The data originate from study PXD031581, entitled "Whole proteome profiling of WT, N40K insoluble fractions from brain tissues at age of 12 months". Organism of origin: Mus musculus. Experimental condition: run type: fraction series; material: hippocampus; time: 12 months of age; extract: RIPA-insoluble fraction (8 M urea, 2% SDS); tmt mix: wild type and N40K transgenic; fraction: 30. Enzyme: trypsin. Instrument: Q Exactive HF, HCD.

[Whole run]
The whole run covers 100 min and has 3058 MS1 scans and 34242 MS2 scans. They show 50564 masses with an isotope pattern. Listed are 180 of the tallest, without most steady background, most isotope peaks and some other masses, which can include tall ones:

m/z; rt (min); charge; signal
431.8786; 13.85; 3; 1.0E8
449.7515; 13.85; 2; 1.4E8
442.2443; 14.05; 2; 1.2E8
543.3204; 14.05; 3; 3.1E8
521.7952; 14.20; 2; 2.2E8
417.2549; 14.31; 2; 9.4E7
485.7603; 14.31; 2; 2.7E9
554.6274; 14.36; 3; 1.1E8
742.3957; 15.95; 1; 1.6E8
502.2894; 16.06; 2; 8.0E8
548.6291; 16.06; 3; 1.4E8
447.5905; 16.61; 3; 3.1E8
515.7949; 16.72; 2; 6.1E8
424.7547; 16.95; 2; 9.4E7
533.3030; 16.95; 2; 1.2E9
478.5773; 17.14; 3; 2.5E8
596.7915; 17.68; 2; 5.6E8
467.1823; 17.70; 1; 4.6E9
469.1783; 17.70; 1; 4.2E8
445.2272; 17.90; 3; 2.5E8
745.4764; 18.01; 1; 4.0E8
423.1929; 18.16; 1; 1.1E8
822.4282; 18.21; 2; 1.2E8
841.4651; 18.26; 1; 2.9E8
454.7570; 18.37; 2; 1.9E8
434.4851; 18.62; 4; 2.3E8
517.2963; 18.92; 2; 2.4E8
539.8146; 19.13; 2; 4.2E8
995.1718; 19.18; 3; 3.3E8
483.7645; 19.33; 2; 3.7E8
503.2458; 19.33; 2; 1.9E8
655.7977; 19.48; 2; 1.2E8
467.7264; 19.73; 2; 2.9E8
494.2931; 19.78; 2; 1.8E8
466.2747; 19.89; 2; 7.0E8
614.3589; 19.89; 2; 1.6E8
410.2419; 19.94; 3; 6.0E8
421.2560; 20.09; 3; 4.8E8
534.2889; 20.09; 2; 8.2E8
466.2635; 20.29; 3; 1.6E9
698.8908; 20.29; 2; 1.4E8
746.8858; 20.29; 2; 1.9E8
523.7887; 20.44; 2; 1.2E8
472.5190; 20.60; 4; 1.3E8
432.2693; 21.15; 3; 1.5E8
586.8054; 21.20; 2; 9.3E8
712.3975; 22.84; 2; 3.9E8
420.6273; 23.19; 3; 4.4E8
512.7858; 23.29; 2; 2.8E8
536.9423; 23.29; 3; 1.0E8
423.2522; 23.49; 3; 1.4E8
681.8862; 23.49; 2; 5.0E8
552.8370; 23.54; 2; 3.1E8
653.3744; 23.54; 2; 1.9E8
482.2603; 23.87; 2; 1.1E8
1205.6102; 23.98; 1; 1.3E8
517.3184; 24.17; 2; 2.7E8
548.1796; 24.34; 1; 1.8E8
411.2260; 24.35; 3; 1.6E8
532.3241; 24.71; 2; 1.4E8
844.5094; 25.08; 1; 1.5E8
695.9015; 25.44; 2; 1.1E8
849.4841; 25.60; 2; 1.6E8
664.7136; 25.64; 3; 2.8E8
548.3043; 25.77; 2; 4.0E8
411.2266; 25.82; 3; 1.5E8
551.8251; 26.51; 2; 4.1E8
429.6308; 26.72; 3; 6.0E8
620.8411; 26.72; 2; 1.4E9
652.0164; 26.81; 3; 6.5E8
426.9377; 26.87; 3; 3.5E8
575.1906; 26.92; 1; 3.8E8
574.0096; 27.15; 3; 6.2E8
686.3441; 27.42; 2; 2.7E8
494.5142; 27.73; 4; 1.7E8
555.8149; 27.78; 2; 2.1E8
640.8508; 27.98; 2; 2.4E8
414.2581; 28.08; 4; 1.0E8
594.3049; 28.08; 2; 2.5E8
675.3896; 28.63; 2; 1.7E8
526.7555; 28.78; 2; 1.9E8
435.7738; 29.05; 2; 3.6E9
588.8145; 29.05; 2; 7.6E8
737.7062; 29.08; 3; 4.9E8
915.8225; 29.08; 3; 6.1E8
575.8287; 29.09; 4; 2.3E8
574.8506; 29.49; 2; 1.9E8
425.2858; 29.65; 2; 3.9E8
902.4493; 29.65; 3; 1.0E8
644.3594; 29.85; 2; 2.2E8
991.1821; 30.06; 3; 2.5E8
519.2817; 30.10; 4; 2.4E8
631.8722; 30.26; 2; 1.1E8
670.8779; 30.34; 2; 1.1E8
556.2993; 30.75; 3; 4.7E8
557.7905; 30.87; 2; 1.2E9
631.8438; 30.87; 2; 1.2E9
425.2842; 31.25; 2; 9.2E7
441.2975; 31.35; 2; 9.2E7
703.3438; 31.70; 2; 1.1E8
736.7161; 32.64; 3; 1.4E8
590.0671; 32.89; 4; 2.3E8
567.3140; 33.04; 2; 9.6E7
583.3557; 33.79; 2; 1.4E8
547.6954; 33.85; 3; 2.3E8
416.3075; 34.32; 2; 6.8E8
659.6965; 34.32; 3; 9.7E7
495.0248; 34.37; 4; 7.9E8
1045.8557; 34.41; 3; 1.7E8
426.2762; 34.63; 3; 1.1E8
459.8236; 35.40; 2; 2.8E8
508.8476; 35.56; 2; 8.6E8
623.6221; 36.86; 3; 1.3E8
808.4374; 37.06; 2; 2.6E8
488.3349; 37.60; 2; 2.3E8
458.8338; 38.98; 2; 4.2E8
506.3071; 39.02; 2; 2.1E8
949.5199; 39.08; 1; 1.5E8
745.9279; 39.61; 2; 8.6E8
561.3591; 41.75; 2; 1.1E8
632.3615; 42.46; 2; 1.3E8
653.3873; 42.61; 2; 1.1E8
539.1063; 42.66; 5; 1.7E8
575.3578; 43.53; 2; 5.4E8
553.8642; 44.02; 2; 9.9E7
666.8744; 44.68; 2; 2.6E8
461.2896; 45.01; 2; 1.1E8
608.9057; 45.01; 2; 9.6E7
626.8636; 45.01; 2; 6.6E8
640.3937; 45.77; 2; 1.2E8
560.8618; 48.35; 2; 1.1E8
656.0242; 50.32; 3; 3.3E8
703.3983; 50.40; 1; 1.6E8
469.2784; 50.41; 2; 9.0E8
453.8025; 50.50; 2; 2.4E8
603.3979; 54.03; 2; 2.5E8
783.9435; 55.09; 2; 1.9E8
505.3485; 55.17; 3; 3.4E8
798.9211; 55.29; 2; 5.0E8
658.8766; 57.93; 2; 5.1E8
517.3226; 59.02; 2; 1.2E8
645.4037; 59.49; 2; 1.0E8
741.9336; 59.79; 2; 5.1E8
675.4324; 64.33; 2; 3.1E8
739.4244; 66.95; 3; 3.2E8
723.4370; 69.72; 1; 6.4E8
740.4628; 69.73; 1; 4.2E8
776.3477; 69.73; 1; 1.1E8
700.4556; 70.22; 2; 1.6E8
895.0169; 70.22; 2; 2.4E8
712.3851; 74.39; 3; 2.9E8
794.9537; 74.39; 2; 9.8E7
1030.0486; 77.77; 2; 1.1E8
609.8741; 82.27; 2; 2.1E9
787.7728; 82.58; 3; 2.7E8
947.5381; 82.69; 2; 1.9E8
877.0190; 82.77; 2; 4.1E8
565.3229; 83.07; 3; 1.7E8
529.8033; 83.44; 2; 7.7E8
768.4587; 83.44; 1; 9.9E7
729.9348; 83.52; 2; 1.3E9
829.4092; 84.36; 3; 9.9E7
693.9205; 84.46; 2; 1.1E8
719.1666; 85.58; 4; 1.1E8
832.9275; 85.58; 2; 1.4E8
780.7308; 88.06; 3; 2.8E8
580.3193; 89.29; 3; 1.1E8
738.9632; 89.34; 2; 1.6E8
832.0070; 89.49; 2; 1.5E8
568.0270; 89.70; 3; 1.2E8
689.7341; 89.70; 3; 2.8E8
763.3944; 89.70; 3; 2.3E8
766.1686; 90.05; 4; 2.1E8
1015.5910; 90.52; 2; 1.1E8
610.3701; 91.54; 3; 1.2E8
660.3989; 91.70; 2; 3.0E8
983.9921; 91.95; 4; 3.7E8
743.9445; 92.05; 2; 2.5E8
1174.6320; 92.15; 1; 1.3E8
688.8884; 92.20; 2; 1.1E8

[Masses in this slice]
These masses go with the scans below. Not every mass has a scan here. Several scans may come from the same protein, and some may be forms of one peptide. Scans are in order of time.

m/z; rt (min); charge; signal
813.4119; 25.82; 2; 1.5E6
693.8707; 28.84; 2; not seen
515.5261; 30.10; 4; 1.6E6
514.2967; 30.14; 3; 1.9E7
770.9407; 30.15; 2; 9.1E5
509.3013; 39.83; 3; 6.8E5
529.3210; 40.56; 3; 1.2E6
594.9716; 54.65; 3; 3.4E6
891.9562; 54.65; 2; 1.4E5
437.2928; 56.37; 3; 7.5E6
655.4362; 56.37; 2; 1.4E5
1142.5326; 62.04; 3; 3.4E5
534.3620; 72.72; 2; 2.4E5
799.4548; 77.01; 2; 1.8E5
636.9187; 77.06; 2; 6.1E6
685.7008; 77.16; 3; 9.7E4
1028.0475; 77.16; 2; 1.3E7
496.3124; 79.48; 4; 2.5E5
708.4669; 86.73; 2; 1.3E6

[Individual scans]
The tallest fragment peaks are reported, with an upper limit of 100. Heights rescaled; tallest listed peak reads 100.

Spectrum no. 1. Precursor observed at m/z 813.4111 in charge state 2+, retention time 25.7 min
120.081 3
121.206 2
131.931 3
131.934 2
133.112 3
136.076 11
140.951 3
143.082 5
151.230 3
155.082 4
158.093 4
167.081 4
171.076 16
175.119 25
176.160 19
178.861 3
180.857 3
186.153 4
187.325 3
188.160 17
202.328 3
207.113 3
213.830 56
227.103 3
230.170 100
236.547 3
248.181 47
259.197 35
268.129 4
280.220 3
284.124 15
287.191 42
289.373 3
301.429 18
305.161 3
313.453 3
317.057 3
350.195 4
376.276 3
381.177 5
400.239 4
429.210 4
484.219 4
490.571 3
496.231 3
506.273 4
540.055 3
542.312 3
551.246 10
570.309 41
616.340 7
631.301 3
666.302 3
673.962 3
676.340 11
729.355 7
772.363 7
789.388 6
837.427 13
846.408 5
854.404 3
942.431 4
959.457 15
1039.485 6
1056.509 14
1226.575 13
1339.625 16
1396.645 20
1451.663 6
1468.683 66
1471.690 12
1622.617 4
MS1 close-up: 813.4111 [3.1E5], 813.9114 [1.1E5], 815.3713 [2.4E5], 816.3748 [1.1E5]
Candidate peptides:
1. [+229.1629]-GP[+15.9949]P[+15.9949]GPP[+15.9949]GP[+15.9949]P[+15.9949]GPSFR: favoured, 75%
Source protein: Collagen alpha-1(XVIII) chain (Col18a1, P39061), if the peptide is right
Marked peaks: Imm-F = 120.081, y1-17 = 158.093, y1 = 175.119, cleaved tag = 230.170, a1 = 259.197, int P[+15.9949]GP = 268.129, int P[+15.9949]P[+15.9949]G = 284.124, b1 = 287.191, y2-17 = 305.161, int P[+15.9949]P[+15.9949]GP = 381.177, b2 = 400.239, y4 = 506.273, a4 = 542.312, int P[+15.9949]P[+15.9949]GPP[+15.9949]G = 551.246, b4 = 570.309, y6 = 676.340, y7-17 = 772.363, y7 = 789.388, b7 = 837.427, y8 = 846.408, y9-17 = 942.431, y9 = 959.457, y10-17 = 1039.485, y10 = 1056.509, y12 = 1226.575, y13 = 1339.625

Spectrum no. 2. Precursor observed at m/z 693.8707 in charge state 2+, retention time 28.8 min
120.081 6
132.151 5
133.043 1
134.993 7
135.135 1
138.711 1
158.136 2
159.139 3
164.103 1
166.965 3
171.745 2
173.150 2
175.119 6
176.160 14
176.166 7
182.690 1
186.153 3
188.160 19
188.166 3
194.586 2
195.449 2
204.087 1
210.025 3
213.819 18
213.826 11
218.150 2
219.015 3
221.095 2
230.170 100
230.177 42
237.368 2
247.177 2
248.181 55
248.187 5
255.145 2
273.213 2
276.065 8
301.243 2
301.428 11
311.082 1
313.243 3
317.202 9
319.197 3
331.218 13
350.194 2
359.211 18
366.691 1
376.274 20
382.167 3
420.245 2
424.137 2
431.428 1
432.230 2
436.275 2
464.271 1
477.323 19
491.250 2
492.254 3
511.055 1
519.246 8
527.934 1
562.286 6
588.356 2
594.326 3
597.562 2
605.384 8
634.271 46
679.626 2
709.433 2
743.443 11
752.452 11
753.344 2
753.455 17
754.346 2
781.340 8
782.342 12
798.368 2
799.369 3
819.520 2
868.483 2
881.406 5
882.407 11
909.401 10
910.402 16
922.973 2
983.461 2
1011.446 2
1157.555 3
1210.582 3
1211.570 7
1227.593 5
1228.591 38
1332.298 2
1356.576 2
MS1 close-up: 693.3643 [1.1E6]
Candidate peptides:
1. [+229.1629]-EYMEQTK[+229.1629]: outside chance, 30%
Source protein: Disks large-associated protein 5 (Dlgap5, Q8K4R9), if the peptide is right
Marked peaks: cleaved tag = 230.170, a1 = 331.218, b1 = 359.211, y1 = 376.274, y2 = 477.323, y3-17 = 588.356, y3 = 605.384, b5 = 910.402, a6 = 983.461, b6 = 1011.446

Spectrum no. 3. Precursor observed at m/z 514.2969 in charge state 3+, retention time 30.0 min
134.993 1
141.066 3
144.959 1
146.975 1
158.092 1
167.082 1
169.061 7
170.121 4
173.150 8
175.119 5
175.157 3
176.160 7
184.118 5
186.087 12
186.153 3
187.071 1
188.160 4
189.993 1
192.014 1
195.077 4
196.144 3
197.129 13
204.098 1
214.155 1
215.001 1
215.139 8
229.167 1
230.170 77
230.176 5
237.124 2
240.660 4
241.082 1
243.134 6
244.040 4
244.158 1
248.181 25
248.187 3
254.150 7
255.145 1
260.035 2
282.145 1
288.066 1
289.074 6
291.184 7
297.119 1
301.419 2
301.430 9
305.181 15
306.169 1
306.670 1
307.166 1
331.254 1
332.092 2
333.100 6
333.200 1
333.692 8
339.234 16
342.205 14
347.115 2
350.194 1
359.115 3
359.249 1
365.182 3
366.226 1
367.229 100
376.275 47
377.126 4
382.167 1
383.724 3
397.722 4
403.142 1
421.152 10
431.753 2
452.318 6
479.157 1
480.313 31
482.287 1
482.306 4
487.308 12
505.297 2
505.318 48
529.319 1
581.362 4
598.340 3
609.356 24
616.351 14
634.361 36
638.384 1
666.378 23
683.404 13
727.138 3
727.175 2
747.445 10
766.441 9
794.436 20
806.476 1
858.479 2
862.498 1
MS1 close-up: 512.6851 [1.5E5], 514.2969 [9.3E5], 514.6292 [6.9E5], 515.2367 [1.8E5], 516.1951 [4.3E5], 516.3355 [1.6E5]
Candidate peptides:
1. [+229.1629]-HLEGQLEEK[+229.1629]: secure, 99%
Source protein: Liprin-alpha-2 (Ppfia2, Q8BSS9)
Marked peaks: int GQ-28 = 158.092, int EG-18 = 169.061, b1^2+ = 184.118, int GQ = 186.087, int EG = 187.071, int LE-28 = 215.139, cleaved tag = 230.170, b2^2+ = 240.660, int LE = 243.134, y2-18^2+ = 244.158, b3^2+ = 305.181, b4^2+ = 333.692, a1 = 339.234, y1-17 = 359.249, b1 = 367.229, y1 = 376.275, b5^2+ = 397.722, a2 = 452.318, b2 = 480.313, y2-18 = 487.308, y2 = 505.318, a3 = 581.362, b3 = 609.356, y3-18 = 616.351, y3 = 634.361, a4 = 638.384, b4 = 666.378, y4 = 747.445, a5 = 766.441, b5 = 794.436, y5-17 = 858.479

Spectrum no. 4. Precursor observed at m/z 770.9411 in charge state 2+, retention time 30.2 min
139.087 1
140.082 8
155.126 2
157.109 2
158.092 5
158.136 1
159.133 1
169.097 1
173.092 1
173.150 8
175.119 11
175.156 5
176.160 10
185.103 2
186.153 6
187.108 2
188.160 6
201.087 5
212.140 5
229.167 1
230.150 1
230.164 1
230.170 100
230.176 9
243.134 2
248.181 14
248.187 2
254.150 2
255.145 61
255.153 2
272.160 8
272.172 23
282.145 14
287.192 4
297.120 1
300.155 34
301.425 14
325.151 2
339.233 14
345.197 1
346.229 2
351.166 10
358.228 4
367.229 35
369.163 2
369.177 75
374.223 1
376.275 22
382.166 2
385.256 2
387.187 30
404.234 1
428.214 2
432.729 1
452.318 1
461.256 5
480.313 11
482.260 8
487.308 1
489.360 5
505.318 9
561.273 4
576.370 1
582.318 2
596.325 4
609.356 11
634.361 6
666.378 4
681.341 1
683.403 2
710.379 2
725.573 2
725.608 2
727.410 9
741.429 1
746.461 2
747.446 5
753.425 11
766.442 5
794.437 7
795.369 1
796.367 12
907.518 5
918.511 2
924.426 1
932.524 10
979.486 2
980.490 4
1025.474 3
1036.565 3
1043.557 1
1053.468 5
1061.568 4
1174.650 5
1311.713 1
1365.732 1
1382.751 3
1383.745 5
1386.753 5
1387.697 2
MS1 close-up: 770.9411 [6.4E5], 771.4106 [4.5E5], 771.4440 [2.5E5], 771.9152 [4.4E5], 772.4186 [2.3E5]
The same neutral mass as scan 3, in a different charge state and at about the same time. Recurring here: that scan's b2, b3, b4, b5, y1, y2, y3 and y4.
Candidate peptides:
1. [+229.1629]-HLEGQLEEK[+229.1629]: secure, 99%
Source protein: Liprin-alpha-2 (Ppfia2, Q8BSS9)
Marked peaks: cleaved tag = 230.170, int LEG-18 = 282.145, int LEG = 300.155, a1 = 339.233, b1 = 367.229, y4^2+ = 374.223, y1 = 376.275, int LEGQ = 428.214, a2 = 452.318, b2 = 480.313, y2-18 = 487.308, y2 = 505.318, b3 = 609.356, y3 = 634.361, b4 = 666.378, y4 = 747.446, a5 = 766.442, b5 = 794.437, b6 = 907.518, y6 = 932.524, b7 = 1036.565, y7-18 = 1043.557, y7 = 1061.568, y8 = 1174.650

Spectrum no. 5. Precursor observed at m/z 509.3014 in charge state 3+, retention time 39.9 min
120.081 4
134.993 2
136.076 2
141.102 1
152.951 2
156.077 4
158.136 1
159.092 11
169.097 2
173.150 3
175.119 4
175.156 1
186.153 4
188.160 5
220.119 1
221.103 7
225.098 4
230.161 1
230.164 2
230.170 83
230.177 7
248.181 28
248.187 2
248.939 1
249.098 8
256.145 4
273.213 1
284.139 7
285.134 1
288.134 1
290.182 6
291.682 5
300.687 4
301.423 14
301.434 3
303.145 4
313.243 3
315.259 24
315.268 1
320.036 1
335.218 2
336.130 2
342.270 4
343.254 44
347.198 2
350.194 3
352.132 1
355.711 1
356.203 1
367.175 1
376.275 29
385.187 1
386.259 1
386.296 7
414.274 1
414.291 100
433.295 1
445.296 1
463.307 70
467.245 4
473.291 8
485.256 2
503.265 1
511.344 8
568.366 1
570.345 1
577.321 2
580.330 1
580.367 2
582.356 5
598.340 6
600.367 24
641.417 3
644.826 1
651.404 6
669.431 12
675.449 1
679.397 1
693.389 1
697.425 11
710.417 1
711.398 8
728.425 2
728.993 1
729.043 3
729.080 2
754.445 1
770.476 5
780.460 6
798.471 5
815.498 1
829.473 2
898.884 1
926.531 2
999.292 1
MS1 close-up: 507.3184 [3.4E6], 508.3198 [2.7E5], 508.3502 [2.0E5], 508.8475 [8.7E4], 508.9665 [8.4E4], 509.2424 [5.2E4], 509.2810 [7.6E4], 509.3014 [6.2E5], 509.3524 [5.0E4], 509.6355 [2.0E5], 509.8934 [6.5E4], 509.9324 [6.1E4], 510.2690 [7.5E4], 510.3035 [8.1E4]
Candidate peptides:
1. [+229.1629]-IAPWTQHSK[+229.1629]: secure, 99%
Source protein: Polyphosphoinositide phosphatase (Fig4, Q91WF7)
Marked peaks: int AP-28 = 141.102, Imm-W = 159.092, int AP = 169.097, int HS = 225.098, cleaved tag = 230.170, int PW-28 = 256.145, int PW = 284.139, int WT = 288.134, y3-18^2+ = 291.682, y3^2+ = 300.687, a1 = 315.259, b1 = 343.254, y4-18^2+ = 355.711, y4-17^2+ = 356.203, int TQH = 367.175, y1 = 376.275, int PWT = 385.187, a2 = 386.296, b2 = 414.291, y2-18 = 445.296, y2 = 463.307, b3 = 511.344, y3-18 = 582.356, y3 = 600.367, a4 = 669.431, b4 = 697.425, y4-18 = 710.417, y4-17 = 711.398, y4 = 728.425, a5 = 770.476, b5-18 = 780.460, b5 = 798.471, y5 = 829.473, b6 = 926.531

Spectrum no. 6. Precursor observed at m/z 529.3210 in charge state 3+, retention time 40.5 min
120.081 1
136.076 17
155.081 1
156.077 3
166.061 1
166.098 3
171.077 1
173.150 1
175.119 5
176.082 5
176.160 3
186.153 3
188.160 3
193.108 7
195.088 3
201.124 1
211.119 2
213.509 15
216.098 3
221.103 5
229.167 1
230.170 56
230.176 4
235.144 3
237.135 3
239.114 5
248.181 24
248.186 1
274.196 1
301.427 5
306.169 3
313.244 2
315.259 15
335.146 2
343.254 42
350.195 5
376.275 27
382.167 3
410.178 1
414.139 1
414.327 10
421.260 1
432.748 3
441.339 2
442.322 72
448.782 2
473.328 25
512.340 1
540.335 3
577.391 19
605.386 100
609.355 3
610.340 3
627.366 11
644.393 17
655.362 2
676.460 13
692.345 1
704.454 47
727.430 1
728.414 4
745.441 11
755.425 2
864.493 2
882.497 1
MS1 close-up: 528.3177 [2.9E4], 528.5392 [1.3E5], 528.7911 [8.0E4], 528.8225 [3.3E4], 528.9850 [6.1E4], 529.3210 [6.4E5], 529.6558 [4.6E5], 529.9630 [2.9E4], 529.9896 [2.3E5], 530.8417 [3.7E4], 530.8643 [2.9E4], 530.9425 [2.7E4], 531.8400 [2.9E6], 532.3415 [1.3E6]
Candidate peptides:
1. [+229.1629]-LVYVHTNGPK[+229.1629]: secure, 99%
Source protein: ATP-dependent RNA helicase DHX30 (Dhx30, Q99PU8)
Marked peaks: Imm-Y = 136.076, int GP = 155.081, int HT-28 = 211.119, int TN = 216.098, int HT-18 = 221.103, cleaved tag = 230.170, int VH = 237.135, int HT = 239.114, a1 = 315.259, b1 = 343.254, y1 = 376.275, int HTNG = 410.178, a2 = 414.327, b5^2+ = 421.260, y6-18^2+ = 432.748, b2 = 442.322, y2 = 473.328, y3-18 = 512.340, a3 = 577.391, b3 = 605.386, y4-17 = 627.366, y4 = 644.393, a4 = 676.460, b4 = 704.454, y5-18 = 727.430, y5-17 = 728.414, y5 = 745.441, y6-18 = 864.493, y6 = 882.497

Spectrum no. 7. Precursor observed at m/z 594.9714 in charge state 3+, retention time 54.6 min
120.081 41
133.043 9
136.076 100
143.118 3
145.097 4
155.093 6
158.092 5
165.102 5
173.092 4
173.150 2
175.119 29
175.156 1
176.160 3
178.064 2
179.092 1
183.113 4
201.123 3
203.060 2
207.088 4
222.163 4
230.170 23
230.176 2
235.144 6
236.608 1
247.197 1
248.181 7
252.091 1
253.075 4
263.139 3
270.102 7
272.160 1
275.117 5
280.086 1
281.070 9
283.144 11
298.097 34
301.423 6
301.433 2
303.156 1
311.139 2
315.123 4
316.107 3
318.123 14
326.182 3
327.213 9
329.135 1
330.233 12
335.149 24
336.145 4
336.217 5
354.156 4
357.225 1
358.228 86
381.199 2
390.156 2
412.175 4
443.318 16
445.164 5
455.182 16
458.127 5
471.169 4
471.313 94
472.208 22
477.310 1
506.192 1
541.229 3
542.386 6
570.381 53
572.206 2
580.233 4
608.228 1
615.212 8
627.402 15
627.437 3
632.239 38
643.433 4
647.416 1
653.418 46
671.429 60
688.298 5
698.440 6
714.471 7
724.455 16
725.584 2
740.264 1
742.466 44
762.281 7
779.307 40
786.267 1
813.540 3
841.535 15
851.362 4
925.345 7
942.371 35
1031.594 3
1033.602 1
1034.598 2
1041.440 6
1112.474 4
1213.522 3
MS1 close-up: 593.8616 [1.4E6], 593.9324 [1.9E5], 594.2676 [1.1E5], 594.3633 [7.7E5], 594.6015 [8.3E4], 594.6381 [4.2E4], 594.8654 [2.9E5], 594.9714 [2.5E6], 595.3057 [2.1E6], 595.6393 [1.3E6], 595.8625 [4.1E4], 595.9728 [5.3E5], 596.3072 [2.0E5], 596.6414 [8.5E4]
Candidate peptides:
1. [+229.1629]-QIVTAVYFC[+57.0215]HC[+57.0215]R: secure, 99%
Source protein: Serine/threonine-protein kinase SIK3 (Sik3, Q6P4S6)
Marked peaks: Imm-F = 120.081, Imm-C(cam) = 133.043, Imm-Y = 136.076, int TA-28 = 145.097, y1-17 = 158.092, int TA = 173.092, y1 = 175.119, int VT-18 = 183.113, int VT = 201.123, cleaved tag = 230.170, int VY-28 = 235.144, y3^2+ = 236.608, int VY = 263.139, int C[+57.0215]H-28 = 270.102, int VTA = 272.160, int YF-28 = 283.144, int C[+57.0215]H = 298.097, int YF = 311.139, y2-17 = 318.123, a1 = 330.233, y2 = 335.149, b1 = 358.228, y5^2+ = 390.156, a2 = 443.318, int FC[+57.0215]H = 445.164, y3-17 = 455.182, int C[+57.0215]HC[+57.0215] = 458.127, int YFC[+57.0215] = 471.169, b2 = 471.313, y3 = 472.208, a3 = 542.386, b3 = 570.381, int YFC[+57.0215]H = 608.228, y4-17 = 615.212, y4 = 632.239, a4 = 643.433, b4-18 = 653.418, b4 = 671.429, a5 = 714.471, b5-18 = 724.455, b5 = 742.466, y5-17 = 762.281, y5 = 779.307, a6 = 813.540, b6 = 841.535, y6-17 = 925.345, y6 = 942.371, y7 = 1041.440, y8 = 1112.474, y9 = 1213.522

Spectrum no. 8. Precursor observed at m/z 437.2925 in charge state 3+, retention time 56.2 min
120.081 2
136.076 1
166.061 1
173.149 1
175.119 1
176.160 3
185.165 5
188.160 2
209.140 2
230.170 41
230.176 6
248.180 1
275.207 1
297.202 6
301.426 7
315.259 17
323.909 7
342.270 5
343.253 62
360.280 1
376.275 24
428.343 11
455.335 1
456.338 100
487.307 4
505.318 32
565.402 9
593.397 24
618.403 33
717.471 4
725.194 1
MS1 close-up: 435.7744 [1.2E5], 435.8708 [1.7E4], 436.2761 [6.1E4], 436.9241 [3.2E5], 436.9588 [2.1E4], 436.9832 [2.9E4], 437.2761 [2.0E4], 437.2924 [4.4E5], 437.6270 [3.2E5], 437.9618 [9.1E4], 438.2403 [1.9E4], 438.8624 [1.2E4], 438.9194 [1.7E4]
Candidate peptides:
1. [+229.1629]-IIHVLEK[+229.1629]: secure, 99%
Source protein: BAG family molecular chaperone regulator 4 (Bag4, Q8CI61)
Marked peaks: cleaved tag = 230.170, b3^2+ = 297.202, a1 = 315.259, b1 = 343.253, y1 = 376.275, a2 = 428.343, b2 = 456.338, y2-18 = 487.307, y2 = 505.318, a3 = 565.402, b3 = 593.397, y3 = 618.403, y4 = 717.471

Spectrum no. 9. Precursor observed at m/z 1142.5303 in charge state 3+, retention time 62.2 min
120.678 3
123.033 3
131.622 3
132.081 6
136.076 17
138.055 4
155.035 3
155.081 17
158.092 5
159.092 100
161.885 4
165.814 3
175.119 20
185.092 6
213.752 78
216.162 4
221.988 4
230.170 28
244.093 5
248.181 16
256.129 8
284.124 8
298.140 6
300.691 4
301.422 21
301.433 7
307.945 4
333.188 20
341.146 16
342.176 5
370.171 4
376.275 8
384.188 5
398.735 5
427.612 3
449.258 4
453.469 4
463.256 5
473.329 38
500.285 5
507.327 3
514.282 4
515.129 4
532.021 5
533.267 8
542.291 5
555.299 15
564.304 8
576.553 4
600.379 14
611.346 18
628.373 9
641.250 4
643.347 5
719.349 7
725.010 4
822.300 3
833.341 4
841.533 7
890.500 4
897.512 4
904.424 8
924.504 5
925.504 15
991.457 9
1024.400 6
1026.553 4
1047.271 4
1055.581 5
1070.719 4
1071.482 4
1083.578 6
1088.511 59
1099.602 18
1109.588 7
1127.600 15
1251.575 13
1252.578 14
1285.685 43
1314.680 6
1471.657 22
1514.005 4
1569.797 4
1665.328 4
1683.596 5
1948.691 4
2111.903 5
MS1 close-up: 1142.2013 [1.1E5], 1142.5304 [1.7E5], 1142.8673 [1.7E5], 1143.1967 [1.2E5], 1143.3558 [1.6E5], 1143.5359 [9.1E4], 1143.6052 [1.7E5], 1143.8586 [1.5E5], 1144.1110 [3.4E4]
Candidate peptides:
1. [+229.1629]-GRGGAPAETTWPGEGAGGDGYYPSGGAWAEASR isolated at M+1: probable, 90%
Source protein: BAG family molecular chaperone regulator 4 (Bag4, Q8CI61)
Marked peaks: Imm-Y = 136.076, int PG = 155.081, y1-17 = 158.092, Imm-W = 159.092, y1 = 175.119, int PS = 185.092, cleaved tag = 230.170, int GEG = 244.093, int PGE = 284.124, int PAE = 298.140, y3 = 333.188, int PGEG = 341.146, int PSGGA = 370.171, b7^2+ = 398.735, b8^2+ = 463.256, y5 = 533.267, b10-18^2+ = 555.299, b10^2+ = 564.304, a5 = 600.379, b5-17 = 611.346, b5 = 628.373, y6 = 719.349, a8 = 897.512, y9 = 904.424, b8 = 925.504, y10 = 991.457, b9 = 1026.553, y11-17 = 1071.482, y11 = 1088.511, a10 = 1099.602, b10-18 = 1109.588, b10 = 1127.600, y12 = 1251.575, b24-17^2+ = 1252.578, y14 = 1471.657, y22 = 2111.903

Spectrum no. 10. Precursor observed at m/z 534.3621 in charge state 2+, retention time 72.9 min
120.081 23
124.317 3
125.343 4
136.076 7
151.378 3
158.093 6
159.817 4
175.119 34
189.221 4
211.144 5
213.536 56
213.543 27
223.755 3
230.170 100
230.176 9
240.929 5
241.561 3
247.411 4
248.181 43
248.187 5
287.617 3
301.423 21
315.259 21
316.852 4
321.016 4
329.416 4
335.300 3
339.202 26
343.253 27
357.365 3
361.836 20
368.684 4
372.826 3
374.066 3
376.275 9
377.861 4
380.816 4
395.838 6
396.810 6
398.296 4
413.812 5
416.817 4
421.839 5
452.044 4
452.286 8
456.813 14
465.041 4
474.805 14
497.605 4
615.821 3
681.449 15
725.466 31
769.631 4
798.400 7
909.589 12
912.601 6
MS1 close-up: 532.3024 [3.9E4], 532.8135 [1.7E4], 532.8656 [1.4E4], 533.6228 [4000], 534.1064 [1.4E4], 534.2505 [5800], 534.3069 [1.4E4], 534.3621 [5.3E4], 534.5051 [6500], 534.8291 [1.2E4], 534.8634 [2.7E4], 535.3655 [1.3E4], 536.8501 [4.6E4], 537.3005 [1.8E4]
Candidate peptides: no reliable match

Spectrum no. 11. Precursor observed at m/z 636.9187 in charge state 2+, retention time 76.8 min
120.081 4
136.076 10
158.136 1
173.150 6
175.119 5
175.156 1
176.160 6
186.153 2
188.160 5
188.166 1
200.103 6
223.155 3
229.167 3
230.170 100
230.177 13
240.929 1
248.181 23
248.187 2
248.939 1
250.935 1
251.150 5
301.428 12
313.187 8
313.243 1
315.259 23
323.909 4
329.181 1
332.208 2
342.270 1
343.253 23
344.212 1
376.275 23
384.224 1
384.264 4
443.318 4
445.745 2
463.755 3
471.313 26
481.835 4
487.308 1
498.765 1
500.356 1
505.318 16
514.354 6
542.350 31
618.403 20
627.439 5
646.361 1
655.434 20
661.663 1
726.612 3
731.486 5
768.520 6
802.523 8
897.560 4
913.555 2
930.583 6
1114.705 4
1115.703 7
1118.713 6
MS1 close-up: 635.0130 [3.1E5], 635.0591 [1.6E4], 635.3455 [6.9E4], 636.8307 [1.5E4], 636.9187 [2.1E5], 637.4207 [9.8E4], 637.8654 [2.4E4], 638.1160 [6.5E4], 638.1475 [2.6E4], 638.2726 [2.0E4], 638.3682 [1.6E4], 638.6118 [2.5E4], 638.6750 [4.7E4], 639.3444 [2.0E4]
Candidate peptides:
1. [+229.1629]-IQAILEK[+229.1629]: uncertain, 60%
2. [+229.1629]-LQALLEK[+229.1629]: uncertain, 40%
These differ only by I and L, which have the same mass.
Source protein: BAG family molecular chaperone regulator 4 (Bag4, Q8CI61) (or a close relative)
Marked peaks, assuming the first: int QA = 200.103, cleaved tag = 230.170, int QAI = 313.187, a1 = 315.259, b1 = 343.253, y1 = 376.275, a2 = 443.318, b2 = 471.313, y2-18 = 487.308, y2 = 505.318, a3 = 514.354, b3 = 542.350, y3 = 618.403, a4 = 627.439, b4 = 655.434, y4 = 731.486, b5 = 768.520, y5 = 802.523, b6 = 897.560, y6-17 = 913.555, y6 = 930.583

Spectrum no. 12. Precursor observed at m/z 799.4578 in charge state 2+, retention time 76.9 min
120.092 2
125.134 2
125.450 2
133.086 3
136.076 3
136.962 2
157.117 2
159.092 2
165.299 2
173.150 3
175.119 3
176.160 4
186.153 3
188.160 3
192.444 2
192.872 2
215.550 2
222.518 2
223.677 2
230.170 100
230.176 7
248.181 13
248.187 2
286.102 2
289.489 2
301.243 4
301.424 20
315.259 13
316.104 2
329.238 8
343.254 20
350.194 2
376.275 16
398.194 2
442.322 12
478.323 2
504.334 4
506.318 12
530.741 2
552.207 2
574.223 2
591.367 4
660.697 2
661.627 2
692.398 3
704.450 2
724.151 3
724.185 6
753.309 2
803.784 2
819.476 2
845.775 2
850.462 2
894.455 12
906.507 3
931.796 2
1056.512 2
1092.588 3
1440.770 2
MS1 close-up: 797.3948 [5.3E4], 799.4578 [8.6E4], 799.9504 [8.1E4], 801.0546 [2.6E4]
Candidate peptides:
1. [+229.1629]-IYWSDLSQK[+229.1629]: secure, 99%
Source protein: Low-density lipoprotein receptor (Ldlr, P35951)
Marked peaks: Imm-Y = 136.076, Imm-W = 159.092, cleaved tag = 230.170, a1 = 315.259, b1 = 343.254, y1 = 376.275, a2 = 478.323, y2 = 504.334, b2 = 506.318, int YWSD = 552.207, y3 = 591.367, b3 = 692.398, y4 = 704.450, y5 = 819.476, b5 = 894.455, y6 = 906.507, y7 = 1092.588

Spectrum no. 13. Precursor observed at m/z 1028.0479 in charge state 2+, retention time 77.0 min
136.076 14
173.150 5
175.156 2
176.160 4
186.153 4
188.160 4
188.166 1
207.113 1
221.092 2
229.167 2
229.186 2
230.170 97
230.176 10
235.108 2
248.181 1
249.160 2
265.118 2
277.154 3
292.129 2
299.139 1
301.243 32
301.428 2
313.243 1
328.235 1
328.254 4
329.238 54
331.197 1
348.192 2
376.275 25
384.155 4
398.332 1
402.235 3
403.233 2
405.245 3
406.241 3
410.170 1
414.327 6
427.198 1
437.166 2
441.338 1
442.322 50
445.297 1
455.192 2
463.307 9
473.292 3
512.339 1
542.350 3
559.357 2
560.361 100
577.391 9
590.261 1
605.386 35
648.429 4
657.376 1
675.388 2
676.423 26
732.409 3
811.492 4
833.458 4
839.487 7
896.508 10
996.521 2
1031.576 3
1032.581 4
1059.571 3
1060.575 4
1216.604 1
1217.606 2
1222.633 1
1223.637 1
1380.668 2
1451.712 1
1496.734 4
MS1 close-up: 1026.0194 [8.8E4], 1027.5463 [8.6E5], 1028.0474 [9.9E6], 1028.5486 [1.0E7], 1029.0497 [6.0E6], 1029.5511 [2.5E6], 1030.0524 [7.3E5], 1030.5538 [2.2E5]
Candidate peptides:
1. [+229.1629]-VLYAYGYYTGDPSK[+229.1629]: secure, 99%
Source protein: Glutathione S-transferase 3, mitochondrial (Mgst3, Q9CPU4)
Marked peaks: Imm-Y = 136.076, int YA-28 = 207.113, int YG = 221.092, cleaved tag = 230.170, int YA = 235.108, int LY-28 = 249.160, int YT = 265.118, int LY = 277.154, int AYG = 292.129, a1 = 301.243, b1 = 329.238, int LYA = 348.192, y1 = 376.275, int YGY = 384.155, a2 = 414.327, int YTGD = 437.166, b2 = 442.322, y2-18 = 445.297, int YAYG = 455.192, y2 = 463.307, y3-18 = 542.350, y3 = 560.361, a3 = 577.391, b3 = 605.386, a4 = 648.429, y4-18 = 657.376, y4 = 675.388, b4 = 676.423, y5 = 732.409, a5 = 811.492, y6 = 833.458, b5 = 839.487, b6 = 896.508, y7 = 996.521, a7 = 1031.576, b7 = 1059.571, y9 = 1216.604, y9 iso1 = 1217.606, b8 = 1222.633, b8 iso1 = 1223.637

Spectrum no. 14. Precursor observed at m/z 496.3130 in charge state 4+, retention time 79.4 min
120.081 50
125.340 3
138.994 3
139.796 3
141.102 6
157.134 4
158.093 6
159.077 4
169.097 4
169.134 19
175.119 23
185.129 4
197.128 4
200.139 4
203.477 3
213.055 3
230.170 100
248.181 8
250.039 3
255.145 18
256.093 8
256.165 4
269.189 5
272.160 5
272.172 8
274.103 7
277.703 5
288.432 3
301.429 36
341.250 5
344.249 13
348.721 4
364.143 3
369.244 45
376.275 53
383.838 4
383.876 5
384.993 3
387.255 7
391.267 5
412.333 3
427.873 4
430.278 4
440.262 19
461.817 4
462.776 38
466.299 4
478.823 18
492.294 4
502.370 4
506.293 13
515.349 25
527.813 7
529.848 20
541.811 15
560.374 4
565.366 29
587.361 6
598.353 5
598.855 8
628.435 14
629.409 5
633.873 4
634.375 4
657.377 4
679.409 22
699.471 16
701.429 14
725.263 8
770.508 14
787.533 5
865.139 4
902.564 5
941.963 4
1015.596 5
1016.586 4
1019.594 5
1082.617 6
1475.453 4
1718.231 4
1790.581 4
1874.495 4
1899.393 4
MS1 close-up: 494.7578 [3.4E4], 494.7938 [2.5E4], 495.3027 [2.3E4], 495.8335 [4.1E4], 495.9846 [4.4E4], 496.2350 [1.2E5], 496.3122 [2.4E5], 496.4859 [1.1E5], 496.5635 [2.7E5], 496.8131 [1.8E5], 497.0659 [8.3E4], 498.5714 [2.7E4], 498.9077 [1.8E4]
Candidate peptides:
1. [+229.1629]-RPVNLDSALAALRK[+229.1629]: secure, 99%
Source protein: Leucine repeat adapter protein 25 (Fam89b, Q9QUI1)
Marked peaks: cleaved tag = 230.170, int DSA-18 = 256.093, int ALA = 256.165, int SAL = 272.160, int DSA = 274.103, b4^2+ = 348.721, y1 = 376.275, b6^2+ = 462.776, b2-17 = 466.299, b7^2+ = 506.293, y2-17 = 515.349, y8^2+ = 529.848, b8^2+ = 541.811, b3-17 = 565.366, y9^2+ = 587.361, b9^2+ = 598.353, y3-17 = 628.435, b10^2+ = 633.873, b10^2+ iso1 = 634.375, b4-17 = 679.409, y4-17 = 699.471, y5-17 = 770.508, y5 = 787.533, b8 = 1082.617

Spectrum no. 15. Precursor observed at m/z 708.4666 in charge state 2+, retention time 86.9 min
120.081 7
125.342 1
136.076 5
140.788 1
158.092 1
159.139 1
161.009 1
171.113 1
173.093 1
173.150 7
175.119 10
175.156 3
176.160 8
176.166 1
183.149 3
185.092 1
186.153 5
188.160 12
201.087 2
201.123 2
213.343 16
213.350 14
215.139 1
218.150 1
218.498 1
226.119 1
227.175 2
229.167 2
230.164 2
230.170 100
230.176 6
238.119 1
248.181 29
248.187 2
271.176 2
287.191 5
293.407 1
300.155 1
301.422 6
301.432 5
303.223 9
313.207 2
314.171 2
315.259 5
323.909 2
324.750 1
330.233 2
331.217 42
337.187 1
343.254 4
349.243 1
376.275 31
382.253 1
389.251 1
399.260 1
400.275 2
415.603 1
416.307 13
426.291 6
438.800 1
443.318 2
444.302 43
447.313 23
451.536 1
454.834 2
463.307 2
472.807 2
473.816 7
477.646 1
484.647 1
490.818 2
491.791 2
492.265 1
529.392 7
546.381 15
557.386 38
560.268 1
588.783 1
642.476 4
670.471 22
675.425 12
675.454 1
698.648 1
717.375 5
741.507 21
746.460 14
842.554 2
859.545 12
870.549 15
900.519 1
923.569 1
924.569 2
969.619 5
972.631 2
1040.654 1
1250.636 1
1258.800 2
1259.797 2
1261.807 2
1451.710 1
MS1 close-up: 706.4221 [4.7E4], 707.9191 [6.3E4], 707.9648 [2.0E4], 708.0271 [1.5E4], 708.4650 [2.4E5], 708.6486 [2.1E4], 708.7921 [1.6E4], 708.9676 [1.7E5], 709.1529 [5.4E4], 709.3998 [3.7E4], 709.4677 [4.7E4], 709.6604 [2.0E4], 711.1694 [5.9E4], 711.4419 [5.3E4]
Candidate peptides:
1. [+229.1629]-TLLLAEVAK[+229.1629]: secure, 99%
Source protein: NACHT and WD repeat domain-containing protein 2 (Nwd2, Q6P5U7)
Marked peaks: int VA = 171.113, int AE-28 = 173.093, int AE = 201.087, int LL = 227.175, cleaved tag = 230.170, int AEV = 300.155, a1 = 303.223, int LAE = 314.171, b1 = 331.217, y1 = 376.275, a2 = 416.307, b2-18 = 426.291, b2 = 444.302, y2 = 447.313, a3 = 529.392, y3 = 546.381, b3 = 557.386, a4 = 642.476, b4 = 670.471, y4 = 675.425, b5 = 741.507, y5 = 746.460, a6 = 842.554, y6 = 859.545, b6 = 870.549, b7 = 969.619, y7 = 972.631, b8 = 1040.654

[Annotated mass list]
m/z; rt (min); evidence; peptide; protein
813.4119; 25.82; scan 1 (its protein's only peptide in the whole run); [+229.1629]-GP[+15.9949]P[+15.9949]GPP[+15.9949]GP[+15.9949]P[+15.9949]GPSFR (uncertain); Col18a1, if the peptide is right (rests on one peptide)
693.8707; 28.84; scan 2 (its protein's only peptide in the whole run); [+229.1629]-EYMEQTK[+229.1629] (only a guess); Dlgap5, if the peptide is right (rests on one peptide)
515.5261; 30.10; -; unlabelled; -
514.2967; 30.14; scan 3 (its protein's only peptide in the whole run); [+229.1629]-HLEGQLEEK[+229.1629]; Ppfia2 (rests on one peptide)
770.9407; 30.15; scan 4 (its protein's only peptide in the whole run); [+229.1629]-HLEGQLEEK[+229.1629]; Ppfia2 (rests on one peptide)
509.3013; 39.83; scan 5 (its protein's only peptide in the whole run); [+229.1629]-IAPWTQHSK[+229.1629]; Fig4 (rests on one peptide)
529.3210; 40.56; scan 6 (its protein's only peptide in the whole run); [+229.1629]-LVYVHTNGPK[+229.1629]; Dhx30 (rests on one peptide)
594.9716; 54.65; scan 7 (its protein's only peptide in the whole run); [+229.1629]-QIVTAVYFC[+57.0215]HC[+57.0215]R; Sik3 (rests on one peptide)
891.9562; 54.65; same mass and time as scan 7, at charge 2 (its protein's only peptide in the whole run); [+229.1629]-QIVTAVYFC[+57.0215]HC[+57.0215]R; Sik3 (rests on one peptide)
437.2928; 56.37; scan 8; [+229.1629]-IIHVLEK[+229.1629]; Bag4
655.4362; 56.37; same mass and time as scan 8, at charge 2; [+229.1629]-IIHVLEK[+229.1629]; Bag4
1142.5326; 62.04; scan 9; [+229.1629]-GRGGAPAETTWPGEGAGGDGYYPSGGAWAEASR isolated at M+1; Bag4
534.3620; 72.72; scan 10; unlabelled; -
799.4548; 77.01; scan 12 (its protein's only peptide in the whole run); [+229.1629]-IYWSDLSQK[+229.1629]; Ldlr (rests on one peptide)
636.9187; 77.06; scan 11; [+229.1629]-IQAILEK[+229.1629] (I or L uncertain); Bag4 (or a close relative)
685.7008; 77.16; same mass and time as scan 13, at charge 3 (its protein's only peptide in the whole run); [+229.1629]-VLYAYGYYTGDPSK[+229.1629]; Mgst3 (rests on one peptide)
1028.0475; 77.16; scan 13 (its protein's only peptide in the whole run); [+229.1629]-VLYAYGYYTGDPSK[+229.1629]; Mgst3 (rests on one peptide)
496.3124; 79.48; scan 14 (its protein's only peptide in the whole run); [+229.1629]-RPVNLDSALAALRK[+229.1629]; Fam89b (rests on one peptide)
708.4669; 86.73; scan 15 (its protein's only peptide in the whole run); [+229.1629]-TLLLAEVAK[+229.1629]; Nwd2 (rests on one peptide)

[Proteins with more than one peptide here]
- Scans 8, 9 and 11: 3 peptides of BAG family molecular chaperone regulator 4 (Bag4, Q8CI61). These scans cover residues 53-85, 383-389 and 445-451 of its 457 residues. 1 of the peptides could also come from a close relative.